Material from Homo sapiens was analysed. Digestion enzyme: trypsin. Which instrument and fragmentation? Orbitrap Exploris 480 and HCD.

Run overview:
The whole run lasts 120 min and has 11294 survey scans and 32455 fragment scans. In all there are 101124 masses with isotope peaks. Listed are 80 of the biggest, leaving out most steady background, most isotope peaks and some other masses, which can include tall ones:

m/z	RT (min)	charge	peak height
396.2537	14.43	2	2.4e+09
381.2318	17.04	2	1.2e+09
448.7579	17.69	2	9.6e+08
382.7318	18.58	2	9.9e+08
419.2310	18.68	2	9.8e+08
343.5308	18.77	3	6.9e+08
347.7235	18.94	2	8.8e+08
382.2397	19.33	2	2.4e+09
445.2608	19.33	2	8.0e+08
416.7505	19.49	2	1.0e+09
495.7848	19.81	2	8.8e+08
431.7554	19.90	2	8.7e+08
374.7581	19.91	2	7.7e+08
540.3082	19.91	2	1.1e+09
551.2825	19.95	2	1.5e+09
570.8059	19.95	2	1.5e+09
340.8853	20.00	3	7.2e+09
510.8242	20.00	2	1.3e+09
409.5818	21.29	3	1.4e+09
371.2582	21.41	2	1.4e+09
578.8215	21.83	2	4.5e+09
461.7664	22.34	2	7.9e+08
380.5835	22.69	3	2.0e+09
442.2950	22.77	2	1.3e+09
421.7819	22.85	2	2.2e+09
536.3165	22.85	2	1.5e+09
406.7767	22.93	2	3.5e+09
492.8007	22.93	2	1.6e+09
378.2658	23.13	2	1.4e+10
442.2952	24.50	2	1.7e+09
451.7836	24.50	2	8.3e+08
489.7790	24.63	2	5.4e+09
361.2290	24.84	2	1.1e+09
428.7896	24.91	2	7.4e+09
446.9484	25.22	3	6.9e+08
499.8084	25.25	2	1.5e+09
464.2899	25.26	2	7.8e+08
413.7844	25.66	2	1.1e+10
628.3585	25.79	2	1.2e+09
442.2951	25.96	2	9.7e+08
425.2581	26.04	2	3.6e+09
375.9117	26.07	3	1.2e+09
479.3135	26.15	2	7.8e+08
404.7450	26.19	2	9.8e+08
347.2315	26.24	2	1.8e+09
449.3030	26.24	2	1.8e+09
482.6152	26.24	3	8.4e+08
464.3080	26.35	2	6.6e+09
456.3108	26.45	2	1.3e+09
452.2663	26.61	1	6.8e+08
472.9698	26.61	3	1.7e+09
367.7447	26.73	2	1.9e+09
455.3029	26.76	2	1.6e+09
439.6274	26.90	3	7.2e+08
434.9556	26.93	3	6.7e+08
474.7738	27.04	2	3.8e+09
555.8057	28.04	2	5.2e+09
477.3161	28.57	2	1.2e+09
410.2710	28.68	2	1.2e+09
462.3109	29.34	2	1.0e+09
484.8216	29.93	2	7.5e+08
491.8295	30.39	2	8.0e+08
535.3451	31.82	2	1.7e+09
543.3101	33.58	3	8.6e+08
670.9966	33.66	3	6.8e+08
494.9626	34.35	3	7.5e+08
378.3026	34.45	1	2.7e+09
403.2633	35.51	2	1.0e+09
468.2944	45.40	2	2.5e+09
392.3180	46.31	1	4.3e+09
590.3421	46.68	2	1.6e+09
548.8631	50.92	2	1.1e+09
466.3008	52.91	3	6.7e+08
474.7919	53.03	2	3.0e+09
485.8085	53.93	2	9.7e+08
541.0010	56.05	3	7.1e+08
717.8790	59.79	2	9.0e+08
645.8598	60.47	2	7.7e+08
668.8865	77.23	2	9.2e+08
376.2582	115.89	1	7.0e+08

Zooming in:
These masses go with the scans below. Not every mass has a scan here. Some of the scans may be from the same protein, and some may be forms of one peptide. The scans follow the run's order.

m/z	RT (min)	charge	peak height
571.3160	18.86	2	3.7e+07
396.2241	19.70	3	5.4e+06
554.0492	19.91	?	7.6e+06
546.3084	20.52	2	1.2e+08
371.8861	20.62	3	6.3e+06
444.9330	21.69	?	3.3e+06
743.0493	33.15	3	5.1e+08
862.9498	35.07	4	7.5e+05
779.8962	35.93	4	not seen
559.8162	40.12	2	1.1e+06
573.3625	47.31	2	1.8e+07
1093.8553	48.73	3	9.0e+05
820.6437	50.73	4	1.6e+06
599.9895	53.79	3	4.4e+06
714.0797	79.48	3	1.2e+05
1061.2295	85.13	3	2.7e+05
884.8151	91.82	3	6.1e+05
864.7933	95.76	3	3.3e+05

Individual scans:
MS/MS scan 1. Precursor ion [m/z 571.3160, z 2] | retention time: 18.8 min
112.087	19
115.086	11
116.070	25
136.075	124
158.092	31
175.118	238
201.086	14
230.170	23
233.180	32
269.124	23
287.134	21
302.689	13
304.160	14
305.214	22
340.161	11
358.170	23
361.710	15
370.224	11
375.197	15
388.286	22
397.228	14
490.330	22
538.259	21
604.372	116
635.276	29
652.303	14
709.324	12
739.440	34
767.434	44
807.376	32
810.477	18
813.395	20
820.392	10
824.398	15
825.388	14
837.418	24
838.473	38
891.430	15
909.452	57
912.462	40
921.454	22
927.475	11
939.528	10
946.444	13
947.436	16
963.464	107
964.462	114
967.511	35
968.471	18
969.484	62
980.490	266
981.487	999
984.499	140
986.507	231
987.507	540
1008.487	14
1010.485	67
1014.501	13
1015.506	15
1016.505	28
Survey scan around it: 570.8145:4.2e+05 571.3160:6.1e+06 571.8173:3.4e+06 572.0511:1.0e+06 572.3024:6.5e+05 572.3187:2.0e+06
Interpreted peaks: 175.118 = y1; 304.160 = y2; 375.197 = y3; 538.259 = y4; 652.303 = y5; 709.324 = y6; 490.330 = b2; 604.372 = b3; 767.434 = b4; 838.473 = b5; 967.511 = b6; 158.092 = y1-NH3; 287.134 = y2-NH3; 358.170 = y3-NH3; 635.276 = y5-NH3; 739.440 = a4; 810.477 = a5; 112.087 = immonium R-NH3; 136.075 = immonium Y; 305.214 = whole tag
Peptide candidates:
  K(+304.21)GNYAER	0.80
  (+304.21)-KGNYAER	0.10
The doubt is over which residue is modified.

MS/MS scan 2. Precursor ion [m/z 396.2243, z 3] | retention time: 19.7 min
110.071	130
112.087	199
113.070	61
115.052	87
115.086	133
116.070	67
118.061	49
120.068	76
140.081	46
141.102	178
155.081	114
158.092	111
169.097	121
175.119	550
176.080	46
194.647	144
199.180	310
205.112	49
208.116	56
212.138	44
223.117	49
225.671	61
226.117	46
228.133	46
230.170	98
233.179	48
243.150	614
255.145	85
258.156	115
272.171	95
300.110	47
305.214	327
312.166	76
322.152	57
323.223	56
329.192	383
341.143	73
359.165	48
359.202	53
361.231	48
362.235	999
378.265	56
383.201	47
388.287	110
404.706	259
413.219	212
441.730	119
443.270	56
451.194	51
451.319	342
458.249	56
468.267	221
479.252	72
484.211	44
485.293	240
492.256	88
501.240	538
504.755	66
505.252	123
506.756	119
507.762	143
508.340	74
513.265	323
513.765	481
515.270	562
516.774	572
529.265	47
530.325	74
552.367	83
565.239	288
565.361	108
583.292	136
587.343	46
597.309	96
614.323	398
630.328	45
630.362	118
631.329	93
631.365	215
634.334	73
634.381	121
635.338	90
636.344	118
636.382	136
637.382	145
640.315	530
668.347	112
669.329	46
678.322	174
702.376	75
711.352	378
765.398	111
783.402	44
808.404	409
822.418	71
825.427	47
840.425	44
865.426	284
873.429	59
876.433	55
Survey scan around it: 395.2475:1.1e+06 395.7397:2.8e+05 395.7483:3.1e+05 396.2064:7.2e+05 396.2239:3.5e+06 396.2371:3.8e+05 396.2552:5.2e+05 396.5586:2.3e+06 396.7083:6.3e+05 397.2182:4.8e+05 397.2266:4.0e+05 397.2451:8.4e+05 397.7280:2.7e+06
Interpreted peaks: 175.119 = y1; 272.171 = y2; 329.192 = y3; 485.293 = y4; 243.150 = y4(2+); 825.427 = y8; 413.219 = y8(2+); 362.235 = b1; 530.325 = b3; 587.343 = b4; 702.376 = b5; 458.249 = b7(2+); 158.092 = y1-NH3; 255.145 = y2-NH3; 312.166 = y3-NH3; 468.267 = y4-NH3; 583.292 = y5-NH3; 640.315 = y6-NH3; 711.352 = y7-NH3; 808.404 = y8-NH3; 404.706 = y8-NH3(2+); 226.117 = internal-PAG; 341.143 = internal-PAGD; 112.087 = immonium R-NH3; 305.214 = whole tag
Peptide candidates:
  (+304.21)-GPAGDRGPR	0.99

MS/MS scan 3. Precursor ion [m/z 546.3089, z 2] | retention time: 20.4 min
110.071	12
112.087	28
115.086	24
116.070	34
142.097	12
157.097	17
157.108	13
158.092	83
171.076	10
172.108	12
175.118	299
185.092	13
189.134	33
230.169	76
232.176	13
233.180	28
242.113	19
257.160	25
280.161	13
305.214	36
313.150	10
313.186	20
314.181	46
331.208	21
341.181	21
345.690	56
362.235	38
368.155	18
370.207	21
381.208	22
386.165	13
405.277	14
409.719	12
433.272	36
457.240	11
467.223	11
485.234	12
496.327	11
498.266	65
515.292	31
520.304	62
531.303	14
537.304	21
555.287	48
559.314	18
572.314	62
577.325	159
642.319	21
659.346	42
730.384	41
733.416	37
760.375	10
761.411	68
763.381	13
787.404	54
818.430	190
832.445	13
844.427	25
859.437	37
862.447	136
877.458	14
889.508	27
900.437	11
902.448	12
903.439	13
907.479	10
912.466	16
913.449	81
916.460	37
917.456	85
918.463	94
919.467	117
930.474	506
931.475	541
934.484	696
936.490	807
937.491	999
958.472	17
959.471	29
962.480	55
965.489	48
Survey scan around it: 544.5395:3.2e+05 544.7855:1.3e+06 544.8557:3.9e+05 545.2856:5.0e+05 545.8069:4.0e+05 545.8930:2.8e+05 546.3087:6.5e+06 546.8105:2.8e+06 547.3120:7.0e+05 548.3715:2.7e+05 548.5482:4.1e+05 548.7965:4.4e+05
Interpreted peaks: 175.118 = y1; 331.208 = y3; 515.292 = y5; 572.314 = y6; 659.346 = y7; 730.384 = y8; 362.235 = b1; 433.272 = b2; 520.304 = b3; 577.325 = b4; 761.411 = b6; 818.430 = b7; 157.108 = y1-H2O; 158.092 = y1-NH3; 257.160 = y2-NH3; 314.181 = y3-NH3; 498.266 = y5-NH3; 555.287 = y6-NH3; 642.319 = y7-NH3; 559.314 = b4-H2O; 405.277 = a2; 733.416 = a6; 537.304 = precursor-H2O(2+); 242.113 = internal-GP(+15.99)A; 341.181 = internal-P(+15.99)AGV; 112.087 = immonium R-NH3; 305.214 = whole tag
Peptide candidates:
  (+304.21)-GASGP(+15.99)AGVR	0.75

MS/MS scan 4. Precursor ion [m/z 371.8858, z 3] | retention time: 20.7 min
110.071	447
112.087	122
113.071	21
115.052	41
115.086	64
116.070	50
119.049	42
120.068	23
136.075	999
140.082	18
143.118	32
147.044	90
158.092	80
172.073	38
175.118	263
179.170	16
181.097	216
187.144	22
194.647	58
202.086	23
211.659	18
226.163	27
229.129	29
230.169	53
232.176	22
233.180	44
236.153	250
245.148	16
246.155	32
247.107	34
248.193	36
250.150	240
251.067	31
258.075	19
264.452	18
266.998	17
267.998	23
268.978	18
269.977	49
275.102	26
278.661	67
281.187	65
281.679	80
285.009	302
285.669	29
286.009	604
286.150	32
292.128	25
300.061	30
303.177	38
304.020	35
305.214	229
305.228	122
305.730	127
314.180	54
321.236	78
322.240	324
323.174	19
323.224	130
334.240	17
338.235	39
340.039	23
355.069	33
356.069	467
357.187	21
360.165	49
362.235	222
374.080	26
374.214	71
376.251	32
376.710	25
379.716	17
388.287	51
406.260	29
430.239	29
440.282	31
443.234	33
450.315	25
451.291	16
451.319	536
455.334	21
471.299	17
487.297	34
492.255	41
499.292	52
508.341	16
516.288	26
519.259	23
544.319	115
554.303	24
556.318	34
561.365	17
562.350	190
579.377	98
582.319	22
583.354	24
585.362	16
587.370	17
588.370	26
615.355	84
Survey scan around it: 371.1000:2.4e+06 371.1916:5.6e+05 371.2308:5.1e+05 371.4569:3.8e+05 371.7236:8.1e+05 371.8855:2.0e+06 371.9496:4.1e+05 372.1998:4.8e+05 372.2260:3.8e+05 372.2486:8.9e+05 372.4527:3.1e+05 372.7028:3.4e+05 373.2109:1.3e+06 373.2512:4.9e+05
Interpreted peaks: 175.118 = y1; 246.155 = y2; 303.177 = y3; 374.214 = y4; 487.297 = y5; 544.319 = y6; 615.355 = y7; 376.710 = y8(2+); 362.235 = b1; 499.292 = b2; 250.150 = b2(2+); 285.669 = b3(2+); 314.180 = b4(2+); 158.092 = y1-NH3; 229.129 = y2-NH3; 286.150 = y3-NH3; 357.187 = y4-NH3; 334.240 = a1; 471.299 = a2; 110.071 = immonium H; 112.087 = immonium R-NH3; 305.214 = whole tag
Peptide candidates:
  (+304.21)-GHAGLAGAR	0.99

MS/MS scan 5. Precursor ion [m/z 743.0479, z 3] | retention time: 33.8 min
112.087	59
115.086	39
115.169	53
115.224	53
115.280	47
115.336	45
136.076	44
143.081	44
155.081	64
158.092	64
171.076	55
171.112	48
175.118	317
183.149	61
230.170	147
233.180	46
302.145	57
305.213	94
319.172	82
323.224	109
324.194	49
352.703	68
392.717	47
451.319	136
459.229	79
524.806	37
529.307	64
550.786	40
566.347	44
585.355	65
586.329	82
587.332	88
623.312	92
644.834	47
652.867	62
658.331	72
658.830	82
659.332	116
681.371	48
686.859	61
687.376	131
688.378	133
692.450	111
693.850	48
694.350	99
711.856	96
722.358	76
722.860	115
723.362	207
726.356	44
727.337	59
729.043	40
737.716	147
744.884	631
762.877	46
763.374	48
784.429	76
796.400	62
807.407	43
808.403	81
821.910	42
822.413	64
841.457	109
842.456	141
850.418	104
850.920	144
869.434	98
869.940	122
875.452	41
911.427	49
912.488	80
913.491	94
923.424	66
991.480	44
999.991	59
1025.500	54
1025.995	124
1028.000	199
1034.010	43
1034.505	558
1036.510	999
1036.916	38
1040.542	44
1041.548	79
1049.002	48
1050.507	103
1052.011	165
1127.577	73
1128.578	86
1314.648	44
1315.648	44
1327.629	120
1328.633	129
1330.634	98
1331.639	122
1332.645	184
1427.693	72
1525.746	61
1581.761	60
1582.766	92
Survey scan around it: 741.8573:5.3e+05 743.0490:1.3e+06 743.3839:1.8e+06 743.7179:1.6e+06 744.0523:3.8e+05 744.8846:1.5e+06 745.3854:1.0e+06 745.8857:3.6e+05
Interpreted peaks: 175.118 = y1; 319.172 = y3; 529.307 = y5; 586.329 = y6; 687.376 = y7; 784.429 = y8; 392.717 = y8(2+); 841.457 = y9; 912.488 = y10; 1040.542 = y12; 1127.577 = y13; 324.194 = b3(2+); 352.703 = b4(2+); 550.786 = b8(2+); 1315.648 = b11; 658.331 = b11(2+); 693.850 = b12(2+); 722.358 = b13(2+); 158.092 = y1-NH3; 302.145 = y3-NH3; 112.087 = immonium R-NH3; 305.213 = whole tag; 658.830 = b11(2+) 13C; 659.332 = b11(2+) 13C2; 722.860 = b13(2+) 13C; 1128.578 = y13 13C
Peptide candidates:
  (+304.21)-GERGPP(+15.99)GESGAAGPTGPIGSR	0.70

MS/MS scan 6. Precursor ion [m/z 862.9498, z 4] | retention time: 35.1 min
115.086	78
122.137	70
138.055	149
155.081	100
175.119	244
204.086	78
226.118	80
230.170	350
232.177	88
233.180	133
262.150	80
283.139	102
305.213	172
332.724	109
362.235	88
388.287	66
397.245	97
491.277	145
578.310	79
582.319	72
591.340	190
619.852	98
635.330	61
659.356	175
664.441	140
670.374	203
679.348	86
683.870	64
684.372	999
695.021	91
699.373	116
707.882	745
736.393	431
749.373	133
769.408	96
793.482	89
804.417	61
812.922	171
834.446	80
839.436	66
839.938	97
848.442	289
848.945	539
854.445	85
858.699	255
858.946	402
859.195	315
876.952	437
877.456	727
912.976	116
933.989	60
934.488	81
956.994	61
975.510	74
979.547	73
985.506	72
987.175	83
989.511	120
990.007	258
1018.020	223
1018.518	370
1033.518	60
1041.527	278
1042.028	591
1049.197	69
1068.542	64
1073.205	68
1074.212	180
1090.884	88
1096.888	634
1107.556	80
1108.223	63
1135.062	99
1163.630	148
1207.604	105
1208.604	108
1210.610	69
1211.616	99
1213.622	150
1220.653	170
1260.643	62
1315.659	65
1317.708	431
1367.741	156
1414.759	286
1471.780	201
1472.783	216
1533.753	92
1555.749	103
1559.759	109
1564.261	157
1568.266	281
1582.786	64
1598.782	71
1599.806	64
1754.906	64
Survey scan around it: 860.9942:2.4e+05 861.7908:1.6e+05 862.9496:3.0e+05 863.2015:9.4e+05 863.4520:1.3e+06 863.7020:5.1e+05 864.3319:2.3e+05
Interpreted peaks: 175.119 = y1; 664.441 = y3; 332.724 = y3(2+); 793.482 = y4; 397.245 = y4(2+); 979.547 = y6; 1163.630 = y8; 582.319 = y8(2+); 1220.653 = y9; 1317.708 = y10; 659.356 = y10(2+); 1414.759 = y11; 707.882 = y11(2+); 1471.780 = y12; 736.393 = y12(2+); 848.945 = y14(2+); 877.456 = y15(2+); 912.976 = y16(2+); 1041.527 = y19(2+); 362.235 = b1; 491.277 = b2; 578.310 = b3; 635.330 = b4; 749.373 = b5; 591.340 = b6(2+); 619.852 = b7(2+); 1367.741 = b8; 684.372 = b8(2+); 769.408 = b10(2+); 812.922 = b11(2+); 848.442 = b12(2+); 876.952 = b13(2+); 989.511 = b15(2+); 1018.020 = b16(2+); 699.373 = y11-NH3(2+); 804.417 = b11-NH3(2+); 839.436 = b12-H2O(2+); 1135.062 = b19-NH3(2+); 858.699 = precursor-NH3(4+); 155.081 = internal-GP; 226.118 = internal-PQ; 283.139 = internal-GPQ; 305.213 = whole tag; 839.938 = b12-H2O(2+) 13C; 858.946 = precursor-NH3(4+) 13C; 859.195 = precursor-NH3(4+) 13C2; 990.007 = b15(2+) 13C; 1018.518 = b16(2+) 13C; 1042.028 = y19(2+) 13C; 1472.783 = y12 13C
Peptide candidates:
  (+304.21)-GESGNK(+304.21)GEP(+15.99)GSAGPQGPPGPSGEEGK(+304.21)R	0.75

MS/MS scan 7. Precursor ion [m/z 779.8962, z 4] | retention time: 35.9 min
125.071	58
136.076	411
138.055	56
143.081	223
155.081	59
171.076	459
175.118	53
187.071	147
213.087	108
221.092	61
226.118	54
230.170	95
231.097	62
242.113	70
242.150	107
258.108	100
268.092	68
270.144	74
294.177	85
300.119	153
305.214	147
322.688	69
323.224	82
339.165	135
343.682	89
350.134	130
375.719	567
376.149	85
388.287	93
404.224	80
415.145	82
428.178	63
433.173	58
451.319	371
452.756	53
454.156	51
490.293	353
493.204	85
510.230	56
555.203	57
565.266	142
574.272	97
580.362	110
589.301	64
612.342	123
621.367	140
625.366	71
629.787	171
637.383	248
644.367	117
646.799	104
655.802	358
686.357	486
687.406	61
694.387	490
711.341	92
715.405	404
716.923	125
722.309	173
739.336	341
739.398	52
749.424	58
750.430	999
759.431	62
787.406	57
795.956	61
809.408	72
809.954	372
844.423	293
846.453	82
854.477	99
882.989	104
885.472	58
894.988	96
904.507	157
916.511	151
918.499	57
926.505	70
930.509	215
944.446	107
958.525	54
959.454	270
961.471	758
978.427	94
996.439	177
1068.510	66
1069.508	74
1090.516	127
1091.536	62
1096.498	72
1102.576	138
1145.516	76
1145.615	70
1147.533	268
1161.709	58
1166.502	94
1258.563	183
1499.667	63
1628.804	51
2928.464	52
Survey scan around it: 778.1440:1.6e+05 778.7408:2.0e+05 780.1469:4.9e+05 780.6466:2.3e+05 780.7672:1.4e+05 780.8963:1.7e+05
Interpreted peaks: no assignments
Peptide candidates: none found

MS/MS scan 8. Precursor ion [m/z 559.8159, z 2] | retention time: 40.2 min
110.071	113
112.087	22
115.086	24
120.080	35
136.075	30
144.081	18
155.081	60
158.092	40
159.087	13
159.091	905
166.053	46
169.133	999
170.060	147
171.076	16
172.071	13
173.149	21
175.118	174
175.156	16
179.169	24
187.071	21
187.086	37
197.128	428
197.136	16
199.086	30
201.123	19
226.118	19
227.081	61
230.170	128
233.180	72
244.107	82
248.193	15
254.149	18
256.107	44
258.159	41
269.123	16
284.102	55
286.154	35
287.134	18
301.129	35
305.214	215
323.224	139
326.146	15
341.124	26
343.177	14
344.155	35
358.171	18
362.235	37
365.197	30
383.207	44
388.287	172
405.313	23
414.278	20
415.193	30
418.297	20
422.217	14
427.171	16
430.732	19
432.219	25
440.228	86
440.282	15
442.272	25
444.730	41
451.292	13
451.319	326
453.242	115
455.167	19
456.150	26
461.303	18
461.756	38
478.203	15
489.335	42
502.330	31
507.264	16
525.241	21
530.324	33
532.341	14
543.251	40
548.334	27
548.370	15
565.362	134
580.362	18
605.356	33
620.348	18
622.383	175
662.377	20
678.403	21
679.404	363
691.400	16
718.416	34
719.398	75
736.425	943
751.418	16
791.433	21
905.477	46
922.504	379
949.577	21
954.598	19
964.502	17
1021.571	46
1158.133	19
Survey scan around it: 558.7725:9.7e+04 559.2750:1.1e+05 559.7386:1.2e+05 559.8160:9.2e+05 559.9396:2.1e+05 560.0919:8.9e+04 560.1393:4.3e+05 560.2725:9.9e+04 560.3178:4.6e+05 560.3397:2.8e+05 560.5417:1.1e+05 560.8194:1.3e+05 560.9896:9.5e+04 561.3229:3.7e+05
Interpreted peaks: 451.319 = y1; 565.362 = y2; 622.383 = y3; 679.404 = y4; 736.425 = y5; 922.504 = y6; 461.756 = y6(2+); 1021.571 = y7; 197.128 = b2; 383.207 = b3; 440.228 = b4; 548.334 = y2-NH3; 605.356 = y3-NH3; 662.377 = y4-NH3; 719.398 = y5-NH3; 905.477 = y6-NH3; 453.242 = y6-NH3(2+); 365.197 = b3-H2O; 422.217 = b4-H2O; 169.133 = a2; 172.071 = internal-GN; 244.107 = internal-WG; 258.159 = internal-VW-CO; 286.154 = internal-VW; 301.129 = internal-WGG; 343.177 = internal-VWG; 159.091 = immonium W; 305.214 = whole tag
Peptide candidates:
  PVWGGGNK(+304.21)	0.99

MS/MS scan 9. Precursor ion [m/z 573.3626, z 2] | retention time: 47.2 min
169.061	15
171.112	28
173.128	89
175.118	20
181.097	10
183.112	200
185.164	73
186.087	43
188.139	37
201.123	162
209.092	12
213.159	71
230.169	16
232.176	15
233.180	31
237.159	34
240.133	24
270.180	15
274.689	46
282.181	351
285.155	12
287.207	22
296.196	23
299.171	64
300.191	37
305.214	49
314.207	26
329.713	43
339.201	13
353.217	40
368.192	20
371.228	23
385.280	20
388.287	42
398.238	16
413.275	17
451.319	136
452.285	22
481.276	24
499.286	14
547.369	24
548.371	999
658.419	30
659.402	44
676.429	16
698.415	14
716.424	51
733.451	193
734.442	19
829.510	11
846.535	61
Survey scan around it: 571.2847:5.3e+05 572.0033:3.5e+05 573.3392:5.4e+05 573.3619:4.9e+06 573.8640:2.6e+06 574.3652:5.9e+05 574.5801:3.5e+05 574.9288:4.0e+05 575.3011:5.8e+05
Interpreted peaks: 451.319 = y1; 548.371 = y2; 676.429 = y3; 733.451 = y4; 846.535 = y5; 201.123 = b2; 300.191 = b3; 413.275 = b4; 658.419 = y3-H2O; 659.402 = y3-NH3; 716.424 = y4-NH3; 829.510 = y5-NH3; 183.112 = b2-H2O; 282.181 = b3-H2O; 452.285 = b5-H2O; 173.128 = a2; 385.280 = a4; 171.112 = internal-LG; 185.164 = internal-VL-CO; 186.087 = internal-GQ; 213.159 = internal-VL; 270.180 = internal-VLG; 296.196 = internal-TVL-H2O; 299.171 = internal-LGQ; 314.207 = internal-TVL; 371.228 = internal-TVLG; 398.238 = internal-VLGQ; 305.214 = whole tag
Peptide candidates:
  VTVLGQPK(+304.21)	0.99

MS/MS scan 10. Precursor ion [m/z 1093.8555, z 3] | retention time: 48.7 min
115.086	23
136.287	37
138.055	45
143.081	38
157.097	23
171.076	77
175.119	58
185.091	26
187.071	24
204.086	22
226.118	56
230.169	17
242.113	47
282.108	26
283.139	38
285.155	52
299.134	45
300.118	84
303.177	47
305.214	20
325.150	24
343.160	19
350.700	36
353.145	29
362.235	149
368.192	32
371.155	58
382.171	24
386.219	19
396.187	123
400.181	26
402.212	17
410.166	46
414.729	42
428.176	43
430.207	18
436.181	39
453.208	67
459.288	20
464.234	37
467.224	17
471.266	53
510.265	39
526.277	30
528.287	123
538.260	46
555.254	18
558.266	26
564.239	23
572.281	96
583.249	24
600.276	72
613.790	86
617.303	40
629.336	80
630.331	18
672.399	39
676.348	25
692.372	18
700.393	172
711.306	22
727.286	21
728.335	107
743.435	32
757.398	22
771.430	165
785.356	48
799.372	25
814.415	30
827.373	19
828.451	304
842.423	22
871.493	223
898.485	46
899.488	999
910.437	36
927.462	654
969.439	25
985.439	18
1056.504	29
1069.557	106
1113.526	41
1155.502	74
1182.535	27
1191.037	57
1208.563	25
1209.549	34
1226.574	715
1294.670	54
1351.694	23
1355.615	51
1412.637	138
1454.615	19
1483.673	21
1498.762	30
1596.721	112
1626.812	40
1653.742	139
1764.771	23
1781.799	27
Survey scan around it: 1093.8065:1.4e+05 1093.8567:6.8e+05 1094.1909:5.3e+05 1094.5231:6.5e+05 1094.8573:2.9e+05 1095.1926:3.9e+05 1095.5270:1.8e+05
Interpreted peaks: 175.119 = y1; 303.177 = y3; 471.266 = y5; 528.287 = y6; 629.336 = y7; 757.398 = y8; 814.415 = y9; 927.462 = y10; 464.234 = y10(2+); 1056.504 = y11; 1113.526 = y12; 1226.574 = y13; 613.790 = y13(2+); 1355.615 = y14; 1412.637 = y15; 1483.673 = y16; 1596.721 = y17; 1653.742 = y18; 827.373 = y18(2+); 1781.799 = y19; 1191.037 = y25(2+); 362.235 = b1; 459.288 = b2; 700.393 = b5; 771.430 = b6; 828.451 = b7; 899.488 = b8; 1069.557 = b10; 1294.670 = b12; 1351.694 = b13; 1498.762 = b14; 1626.812 = b15; 910.437 = y10-NH3; 1208.563 = y13-H2O; 1209.549 = y13-NH3; 1764.771 = y19-NH3; 1182.535 = y25-NH3(2+); 672.399 = a5; 743.435 = a6; 871.493 = a8; 115.086 = internal-AA-CO; 143.081 = internal-AA; 157.097 = internal-AP(+15.99)-CO; 171.076 = internal-P(+15.99)G; 185.091 = internal-AP(+15.99); 187.071 = internal-GE; 226.118 = internal-PQ; 242.113 = internal-P(+15.99)GA; 282.108 = internal-GEP(+15.99)-H2O; 283.139 = internal-GPQ; 299.134 = internal-QGP(+15.99); 300.118 = internal-GEP(+15.99); 371.155 = internal-P(+15.99)AGE; 396.187 = internal-P(+15.99)GPQ; 400.181 = internal-P(+15.99)GQT; 428.176 = internal-EP(+15.99)GQ; 430.207 = internal-PQGF; 453.208 = internal-P(+15.99)GPQG; 467.224 = internal-PP(+15.99)GAAG; 558.266 = internal-PQGFQ; 600.276 = internal-P(+15.99)GPQGF; 305.214 = whole tag
Peptide candidates:
  (+304.21)-GPP(+15.99)GAAGAP(+15.99)GPQGFQGP(+15.99)AGEP(+15.99)GEP(+15.99)GQTGPAGAR	0.70

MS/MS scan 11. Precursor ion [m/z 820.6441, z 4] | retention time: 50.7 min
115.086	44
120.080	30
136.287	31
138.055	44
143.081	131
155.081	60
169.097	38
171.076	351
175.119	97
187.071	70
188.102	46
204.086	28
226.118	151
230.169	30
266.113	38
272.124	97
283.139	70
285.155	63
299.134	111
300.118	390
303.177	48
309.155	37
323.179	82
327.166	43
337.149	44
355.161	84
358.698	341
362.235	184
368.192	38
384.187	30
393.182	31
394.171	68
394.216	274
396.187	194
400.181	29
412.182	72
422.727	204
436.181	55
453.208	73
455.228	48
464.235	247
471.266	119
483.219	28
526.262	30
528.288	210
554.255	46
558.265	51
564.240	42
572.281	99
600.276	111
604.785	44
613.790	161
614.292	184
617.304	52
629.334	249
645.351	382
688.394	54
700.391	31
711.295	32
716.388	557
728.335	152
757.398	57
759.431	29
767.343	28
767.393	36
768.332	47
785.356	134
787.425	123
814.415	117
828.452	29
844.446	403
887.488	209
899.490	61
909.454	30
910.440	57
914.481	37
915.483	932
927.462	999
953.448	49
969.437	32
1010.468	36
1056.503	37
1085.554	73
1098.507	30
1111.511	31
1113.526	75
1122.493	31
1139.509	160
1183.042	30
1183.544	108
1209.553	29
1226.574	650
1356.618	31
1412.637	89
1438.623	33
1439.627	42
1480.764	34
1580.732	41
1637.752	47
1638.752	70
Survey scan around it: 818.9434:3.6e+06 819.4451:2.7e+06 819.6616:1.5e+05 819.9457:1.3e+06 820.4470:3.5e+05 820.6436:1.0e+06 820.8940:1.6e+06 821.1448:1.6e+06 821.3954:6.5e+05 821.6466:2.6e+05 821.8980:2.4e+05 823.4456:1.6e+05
Interpreted peaks: 175.119 = y1; 303.177 = y3; 471.266 = y5; 528.288 = y6; 629.334 = y7; 757.398 = y8; 814.415 = y9; 927.462 = y10; 464.235 = y10(2+); 1056.503 = y11; 1113.526 = y12; 1226.574 = y13; 613.790 = y13(2+); 1412.637 = y15; 1580.732 = y17; 1637.752 = y18; 1183.042 = y25(2+); 362.235 = b1; 645.351 = b4; 716.388 = b5; 787.425 = b6; 844.446 = b7; 915.483 = b8; 1085.554 = b10; 909.454 = y10-H2O; 910.440 = y10-NH3; 455.228 = y10-H2O(2+); 1209.553 = y13-NH3; 604.785 = y13-H2O(2+); 688.394 = a5; 759.431 = a6; 887.488 = a8; 115.086 = internal-AA-CO; 143.081 = internal-AA; 155.081 = internal-GP; 169.097 = internal-PA; 171.076 = internal-P(+15.99)G; 187.071 = internal-GE; 226.118 = internal-PQ; 283.139 = internal-GPQ; 299.134 = internal-P(+15.99)GQ; 300.118 = internal-GEP(+15.99); 327.166 = internal-TGPA; 355.161 = internal-P(+15.99)P(+15.99)GA; 384.187 = internal-QTGP; 396.187 = internal-P(+15.99)GPQ; 400.181 = internal-P(+15.99)GQT; 453.208 = internal-P(+15.99)GPQG; 483.219 = internal-P(+15.99)P(+15.99)GAAG; 554.255 = internal-P(+15.99)GQTGP; 558.265 = internal-PQGFQ; 600.276 = internal-P(+15.99)GPQGF; 120.080 = immonium F; 614.292 = y13(2+) 13C; 1638.752 = y18 13C
Peptide candidates:
  (+304.21)-GP(+15.99)P(+15.99)GAAGAP(+15.99)GPQGFQGPAGEP(+15.99)GEP(+15.99)GQTGPAGAR	0.75

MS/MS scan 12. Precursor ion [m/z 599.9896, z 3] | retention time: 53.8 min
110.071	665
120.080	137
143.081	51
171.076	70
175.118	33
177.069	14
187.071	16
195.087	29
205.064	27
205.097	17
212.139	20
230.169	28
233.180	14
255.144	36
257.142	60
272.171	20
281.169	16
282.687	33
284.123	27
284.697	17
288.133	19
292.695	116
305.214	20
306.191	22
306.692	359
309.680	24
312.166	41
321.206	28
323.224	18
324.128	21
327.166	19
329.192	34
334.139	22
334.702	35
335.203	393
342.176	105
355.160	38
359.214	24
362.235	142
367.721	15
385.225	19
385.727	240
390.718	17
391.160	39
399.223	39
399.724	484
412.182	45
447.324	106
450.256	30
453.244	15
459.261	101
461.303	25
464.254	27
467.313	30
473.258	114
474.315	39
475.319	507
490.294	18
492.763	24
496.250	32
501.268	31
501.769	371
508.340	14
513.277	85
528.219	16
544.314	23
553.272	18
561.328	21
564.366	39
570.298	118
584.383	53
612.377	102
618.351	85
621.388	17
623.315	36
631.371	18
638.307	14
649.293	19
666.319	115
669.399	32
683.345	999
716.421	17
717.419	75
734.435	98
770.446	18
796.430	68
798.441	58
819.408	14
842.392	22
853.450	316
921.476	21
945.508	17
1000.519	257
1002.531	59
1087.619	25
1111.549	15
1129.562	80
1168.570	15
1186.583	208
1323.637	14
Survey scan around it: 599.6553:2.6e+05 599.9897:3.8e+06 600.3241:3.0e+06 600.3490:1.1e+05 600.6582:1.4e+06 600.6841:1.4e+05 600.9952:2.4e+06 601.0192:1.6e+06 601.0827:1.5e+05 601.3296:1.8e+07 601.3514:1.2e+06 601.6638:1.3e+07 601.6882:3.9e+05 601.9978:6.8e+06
Interpreted peaks: 175.118 = y1; 272.171 = y2; 329.192 = y3; 513.277 = y5; 257.142 = y5(2+); 570.298 = y6; 683.345 = y7; 342.176 = y7(2+); 796.430 = y8; 853.450 = y9; 1000.519 = y10; 1129.562 = y11; 1186.583 = y12; 1323.637 = y13; 362.235 = b1; 475.319 = b2; 612.377 = b3; 306.692 = b3(2+); 669.399 = b4; 335.203 = b4(2+); 798.441 = b5; 399.724 = b5(2+); 945.508 = b6; 473.258 = b6(2+); 1002.531 = b7; 501.769 = b7(2+); 255.144 = y2-NH3; 312.166 = y3-NH3; 496.250 = y5-NH3; 553.272 = y6-NH3; 666.319 = y7-NH3; 1111.549 = y11-H2O; 1168.570 = y12-H2O; 390.718 = b5-H2O(2+); 464.254 = b6-H2O(2+); 492.763 = b7-H2O(2+); 447.324 = a2; 584.383 = a3; 770.446 = a5; 143.081 = internal-P(+15.99)G-CO; 171.076 = internal-P(+15.99)G; 187.071 = internal-GE; 195.087 = internal-HG; 205.097 = internal-FG; 284.123 = internal-P(+15.99)GP(+15.99); 324.128 = internal-HGE; 334.139 = internal-GEF; 355.160 = internal-P(+15.99)GP(+15.99)A; 391.160 = internal-GEFG; 412.182 = internal-P(+15.99)GP(+15.99)AG; 110.071 = immonium H; 120.080 = immonium F; 305.214 = whole tag
Peptide candidates:
  (+304.21)-GLHGEFGLP(+15.99)GP(+15.99)AGPR	0.75

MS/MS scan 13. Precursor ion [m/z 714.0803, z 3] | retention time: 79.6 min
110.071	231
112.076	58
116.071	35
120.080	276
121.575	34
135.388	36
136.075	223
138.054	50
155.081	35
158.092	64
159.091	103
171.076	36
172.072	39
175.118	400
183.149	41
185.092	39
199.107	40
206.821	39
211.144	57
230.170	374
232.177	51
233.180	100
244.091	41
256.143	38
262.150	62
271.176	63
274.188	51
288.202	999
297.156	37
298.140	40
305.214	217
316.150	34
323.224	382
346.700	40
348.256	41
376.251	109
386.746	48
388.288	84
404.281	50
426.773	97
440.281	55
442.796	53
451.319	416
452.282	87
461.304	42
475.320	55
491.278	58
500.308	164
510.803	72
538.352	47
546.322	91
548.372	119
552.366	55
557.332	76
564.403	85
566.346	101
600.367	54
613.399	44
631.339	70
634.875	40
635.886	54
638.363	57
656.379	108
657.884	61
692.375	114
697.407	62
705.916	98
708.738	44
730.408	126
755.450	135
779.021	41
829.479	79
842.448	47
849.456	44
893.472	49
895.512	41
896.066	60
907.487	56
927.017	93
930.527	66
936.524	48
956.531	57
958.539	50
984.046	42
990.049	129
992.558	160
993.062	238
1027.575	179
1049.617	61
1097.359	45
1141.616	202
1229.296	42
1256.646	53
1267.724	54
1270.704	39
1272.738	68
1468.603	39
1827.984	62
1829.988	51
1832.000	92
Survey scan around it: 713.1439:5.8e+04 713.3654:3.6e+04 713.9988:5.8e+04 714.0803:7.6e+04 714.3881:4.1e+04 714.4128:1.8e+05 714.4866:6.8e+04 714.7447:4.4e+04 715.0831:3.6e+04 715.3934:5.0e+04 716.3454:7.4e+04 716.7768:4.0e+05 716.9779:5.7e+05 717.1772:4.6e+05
Interpreted peaks: 175.118 = y1; 288.202 = y2; 631.339 = y5; 730.408 = y6; 829.479 = y7; 930.527 = y8; 1027.575 = y9; 1141.616 = y10; 1256.646 = y11; 452.282 = b1; 442.796 = b2(2+); 500.308 = b3(2+); 557.332 = b4(2+); 656.379 = b6(2+); 705.916 = b7(2+); 755.450 = b8(2+); 927.017 = b11(2+); 158.092 = y1-NH3; 271.176 = y2-NH3; 697.407 = b7-NH3(2+); 120.080 = immonium F; 305.214 = whole tag
Peptide candidates:
  (+304.21)-FK(+304.21)DNPTVVVEDLR	0.99

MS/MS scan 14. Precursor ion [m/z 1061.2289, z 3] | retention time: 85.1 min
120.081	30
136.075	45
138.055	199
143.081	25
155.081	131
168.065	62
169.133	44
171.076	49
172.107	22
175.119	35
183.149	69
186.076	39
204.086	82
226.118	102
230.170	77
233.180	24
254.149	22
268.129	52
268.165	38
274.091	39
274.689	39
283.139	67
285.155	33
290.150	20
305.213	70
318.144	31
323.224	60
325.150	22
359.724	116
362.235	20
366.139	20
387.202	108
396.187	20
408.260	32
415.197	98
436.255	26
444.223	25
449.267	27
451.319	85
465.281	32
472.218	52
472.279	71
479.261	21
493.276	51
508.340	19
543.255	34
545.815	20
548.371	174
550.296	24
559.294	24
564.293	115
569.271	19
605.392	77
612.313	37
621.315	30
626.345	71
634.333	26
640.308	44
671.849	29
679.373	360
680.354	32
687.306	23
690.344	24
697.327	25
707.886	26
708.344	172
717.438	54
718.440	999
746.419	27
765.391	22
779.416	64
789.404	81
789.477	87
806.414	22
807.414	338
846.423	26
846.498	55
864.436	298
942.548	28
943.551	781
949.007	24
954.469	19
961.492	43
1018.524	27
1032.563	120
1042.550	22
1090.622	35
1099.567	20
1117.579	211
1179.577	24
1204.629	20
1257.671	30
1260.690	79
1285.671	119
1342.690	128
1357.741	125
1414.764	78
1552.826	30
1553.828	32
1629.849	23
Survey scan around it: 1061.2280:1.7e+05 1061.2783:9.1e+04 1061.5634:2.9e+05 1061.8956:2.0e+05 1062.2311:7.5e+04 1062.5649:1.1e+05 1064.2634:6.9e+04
Interpreted peaks: 451.319 = y1; 548.371 = y2; 274.689 = y2(2+); 605.392 = y3; 718.440 = y4; 359.724 = y4(2+); 789.477 = y5; 846.498 = y6; 943.551 = y7; 472.279 = y7(2+); 1090.622 = y8; 545.815 = y8(2+); 1260.690 = y10; 1357.741 = y11; 679.373 = y11(2+); 1414.764 = y12; 707.886 = y12(2+); 1629.849 = y15; 949.007 = y18(2+); 362.235 = b1; 449.267 = b2; 564.293 = b3; 621.315 = b4; 708.344 = b5; 807.414 = b6; 864.436 = b7; 961.492 = b8; 1117.579 = b10; 1285.671 = b12; 1342.690 = b13; 1552.826 = b15; 789.404 = b6-H2O; 846.423 = b7-H2O; 1042.550 = b9-H2O; 1099.567 = b10-H2O; 680.354 = a5; 779.416 = a6; 1257.671 = a12; 143.081 = internal-P(+15.99)G-CO; 155.081 = internal-GP; 171.076 = internal-P(+15.99)G; 226.118 = internal-GPA; 254.149 = internal-VGP; 268.129 = internal-GPP(+15.99); 268.165 = internal-GPI; 283.139 = internal-GPAG; 318.144 = internal-P(+15.99)GF; 325.150 = internal-GPP(+15.99)G; 396.187 = internal-PGAP(+15.99)G; 415.197 = internal-PP(+15.99)GF; 436.255 = internal-PAGPI; 472.218 = internal-P(+15.99)GFPG; 479.261 = internal-PVGPAG; 493.276 = internal-PAGPIG; 543.255 = internal-P(+15.99)GFPGA; 569.271 = internal-PP(+15.99)GFPG; 120.081 = immonium F; 305.213 = whole tag; 1553.828 = b15 13C
Peptide candidates:
  (+304.21)-GSDGSVGPVGPAGPIGSAGPP(+15.99)GFPGAP(+15.99)GPK(+304.21)	0.75

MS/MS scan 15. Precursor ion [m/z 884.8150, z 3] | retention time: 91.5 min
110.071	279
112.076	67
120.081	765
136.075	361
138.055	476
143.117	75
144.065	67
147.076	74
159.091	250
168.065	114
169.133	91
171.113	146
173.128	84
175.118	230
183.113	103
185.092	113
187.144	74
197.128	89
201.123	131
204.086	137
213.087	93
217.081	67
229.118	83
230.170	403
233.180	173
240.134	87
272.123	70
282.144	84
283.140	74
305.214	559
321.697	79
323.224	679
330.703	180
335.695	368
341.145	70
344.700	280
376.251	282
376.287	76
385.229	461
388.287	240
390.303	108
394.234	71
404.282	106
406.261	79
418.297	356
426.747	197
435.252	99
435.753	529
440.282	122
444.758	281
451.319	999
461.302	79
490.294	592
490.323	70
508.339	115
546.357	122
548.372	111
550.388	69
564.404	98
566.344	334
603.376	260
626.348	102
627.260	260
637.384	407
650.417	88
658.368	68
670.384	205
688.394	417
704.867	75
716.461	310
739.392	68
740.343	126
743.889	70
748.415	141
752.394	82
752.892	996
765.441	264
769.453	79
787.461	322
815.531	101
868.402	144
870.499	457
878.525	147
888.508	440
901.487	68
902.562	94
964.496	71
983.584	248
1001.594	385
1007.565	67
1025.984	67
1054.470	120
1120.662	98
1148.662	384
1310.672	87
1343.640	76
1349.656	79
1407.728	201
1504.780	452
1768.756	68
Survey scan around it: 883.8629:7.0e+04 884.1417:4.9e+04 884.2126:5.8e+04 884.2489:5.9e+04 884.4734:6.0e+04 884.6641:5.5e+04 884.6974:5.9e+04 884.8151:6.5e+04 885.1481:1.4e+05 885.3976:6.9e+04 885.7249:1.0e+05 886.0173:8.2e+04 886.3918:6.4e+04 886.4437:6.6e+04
Interpreted peaks: 451.319 = y1; 566.344 = y2; 637.384 = y3; 765.441 = y4; 878.525 = y5; 1007.565 = y6; 1310.672 = y9; 1407.728 = y10; 1504.780 = y11; 752.892 = y11(2+); 376.251 = b1; 490.294 = b2; 688.394 = b4; 787.461 = b5; 888.508 = b6; 1001.594 = b7; 1148.662 = b8; 748.415 = y4-NH3; 743.889 = y11-H2O(2+); 670.384 = b4-H2O; 769.453 = b5-H2O; 870.499 = b6-H2O; 983.584 = b7-H2O; 1120.662 = a8; 173.128 = internal-TV-CO; 183.113 = internal-TV-H2O; 185.092 = internal-PS; 201.123 = internal-TV; 217.081 = internal-SE; 272.123 = internal-PSS; 282.144 = internal-PPS; 627.260 = internal-PPSSEE; 120.081 = immonium F; 305.214 = whole tag
Peptide candidates:
  (+304.21)-ANPTVTLFPPSSEELQAN(+0.98)K(+304.21)	0.99

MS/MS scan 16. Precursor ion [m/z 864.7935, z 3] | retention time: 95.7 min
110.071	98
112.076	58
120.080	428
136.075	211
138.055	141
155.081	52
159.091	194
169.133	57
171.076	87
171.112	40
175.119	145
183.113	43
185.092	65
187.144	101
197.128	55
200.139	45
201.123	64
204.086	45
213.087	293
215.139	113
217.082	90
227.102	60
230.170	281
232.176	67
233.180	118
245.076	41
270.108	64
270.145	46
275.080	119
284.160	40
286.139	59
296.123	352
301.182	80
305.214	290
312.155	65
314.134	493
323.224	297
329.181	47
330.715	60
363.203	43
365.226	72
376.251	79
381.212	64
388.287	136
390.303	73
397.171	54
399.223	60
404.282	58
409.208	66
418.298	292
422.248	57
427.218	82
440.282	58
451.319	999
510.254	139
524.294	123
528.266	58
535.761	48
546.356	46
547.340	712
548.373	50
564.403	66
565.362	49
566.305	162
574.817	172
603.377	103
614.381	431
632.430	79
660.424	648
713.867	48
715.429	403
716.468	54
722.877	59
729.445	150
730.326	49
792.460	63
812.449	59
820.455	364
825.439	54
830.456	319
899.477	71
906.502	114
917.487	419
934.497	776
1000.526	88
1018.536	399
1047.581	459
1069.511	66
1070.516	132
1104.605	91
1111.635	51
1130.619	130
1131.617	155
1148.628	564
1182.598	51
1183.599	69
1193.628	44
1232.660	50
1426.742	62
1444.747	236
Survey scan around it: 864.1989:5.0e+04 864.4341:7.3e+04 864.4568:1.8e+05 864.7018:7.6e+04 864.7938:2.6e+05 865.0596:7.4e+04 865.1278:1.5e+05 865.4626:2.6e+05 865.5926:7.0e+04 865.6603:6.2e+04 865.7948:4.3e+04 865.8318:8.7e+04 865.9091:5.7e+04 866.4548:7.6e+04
Interpreted peaks: 451.319 = y1; 614.381 = y2; 715.429 = y3; 830.456 = y4; 917.487 = y5; 1018.536 = y6; 1131.617 = y7; 1232.660 = y8; 1444.747 = y10; 722.877 = y10(2+); 418.298 = b1; 547.340 = b2; 660.424 = b3; 820.455 = b4; 934.497 = b5; 1047.581 = b6; 1148.628 = b7; 812.449 = y4-H2O; 899.477 = y5-H2O; 1000.526 = y6-H2O; 1426.742 = y10-H2O; 713.867 = y10-H2O(2+); 1130.619 = b7-H2O; 390.303 = a1; 632.430 = a3; 792.460 = a4; 906.502 = a5; 185.092 = internal-PD-CO; 187.144 = internal-LT-CO; 197.128 = internal-LT-H2O; 213.087 = internal-PD; 215.139 = internal-LT; 217.082 = internal-DT; 275.080 = internal-C(+57.02)N; 296.123 = internal-TPD-H2O; 314.134 = internal-TPD; 329.181 = internal-NLT; 427.218 = internal-LTPD; 528.266 = internal-PDTLT; 136.075 = immonium Y; 305.214 = whole tag
Peptide candidates:
  (+304.21)-LEIC(+57.02)NLTPDTLTSDTYK(+304.21)	0.99

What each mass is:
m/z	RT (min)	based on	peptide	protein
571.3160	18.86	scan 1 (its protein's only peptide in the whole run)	K(+304.21)GNYAER (site uncertain)	H2AC6 (or a close relative) (rests on one peptide)
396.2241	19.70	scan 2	(+304.21)-GPAGDRGPR	COL1A2
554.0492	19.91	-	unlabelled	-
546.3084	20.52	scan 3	(+304.21)-GASGP(+15.99)AGVR (uncertain)	COL1A2, if the peptide is right
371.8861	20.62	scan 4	(+304.21)-GHAGLAGAR	COL1A2
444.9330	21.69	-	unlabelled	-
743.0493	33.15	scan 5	(+304.21)-GERGPP(+15.99)GESGAAGPTGPIGSR (uncertain)	COL1A2, if the peptide is right
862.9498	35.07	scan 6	(+304.21)-GESGNK(+304.21)GEP(+15.99)GSAGPQGPPGPSGEEGK(+304.21)R (uncertain)	COL1A2, if the peptide is right
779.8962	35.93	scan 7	unlabelled	-
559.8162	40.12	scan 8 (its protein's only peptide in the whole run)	PVWGGGNK(+304.21)	CSRP2 (rests on one peptide)
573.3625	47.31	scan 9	VTVLGQPK(+304.21)	Immunoglobulin lambda-1 light chain (P0DOX8) (or a close relative)
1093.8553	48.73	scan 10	(+304.21)-GPP(+15.99)GAAGAP(+15.99)GPQGFQGP(+15.99)AGEP(+15.99)GEP(+15.99)GQTGPAGAR (uncertain)	COL1A2, if the peptide is right
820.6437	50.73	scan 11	(+304.21)-GP(+15.99)P(+15.99)GAAGAP(+15.99)GPQGFQGPAGEP(+15.99)GEP(+15.99)GQTGPAGAR (uncertain)	COL1A2, if the peptide is right
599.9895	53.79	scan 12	(+304.21)-GLHGEFGLP(+15.99)GP(+15.99)AGPR (uncertain)	COL1A2, if the peptide is right
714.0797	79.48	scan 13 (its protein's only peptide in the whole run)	(+304.21)-FK(+304.21)DNPTVVVEDLR	ACAP2 (rests on one peptide)
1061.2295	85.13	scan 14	(+304.21)-GSDGSVGPVGPAGPIGSAGPP(+15.99)GFPGAP(+15.99)GPK(+304.21) (uncertain)	COL1A2, if the peptide is right
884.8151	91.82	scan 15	(+304.21)-ANPTVTLFPPSSEELQAN(+0.98)K(+304.21)	Immunoglobulin lambda-1 light chain (P0DOX8) (or a close relative)
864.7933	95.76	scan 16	(+304.21)-LEIC(+57.02)NLTPDTLTSDTYK(+304.21)	CAPN2

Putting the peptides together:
- Scans 2 and 4: 2 peptides of Collagen alpha-2(I) chain (COL1A2, P08123). These scans cover residues 33-41 and 511-519 of its 1366 residues. Scans 3, 5, 6, 10, 11, 12 and 14 may belong here too.
- Scans 9 and 15: 2 peptides of Immunoglobulin lambda-1 light chain (P0DOX8). These scans cover residues 107-133 of its 216 residues. Each could also come from a close relative.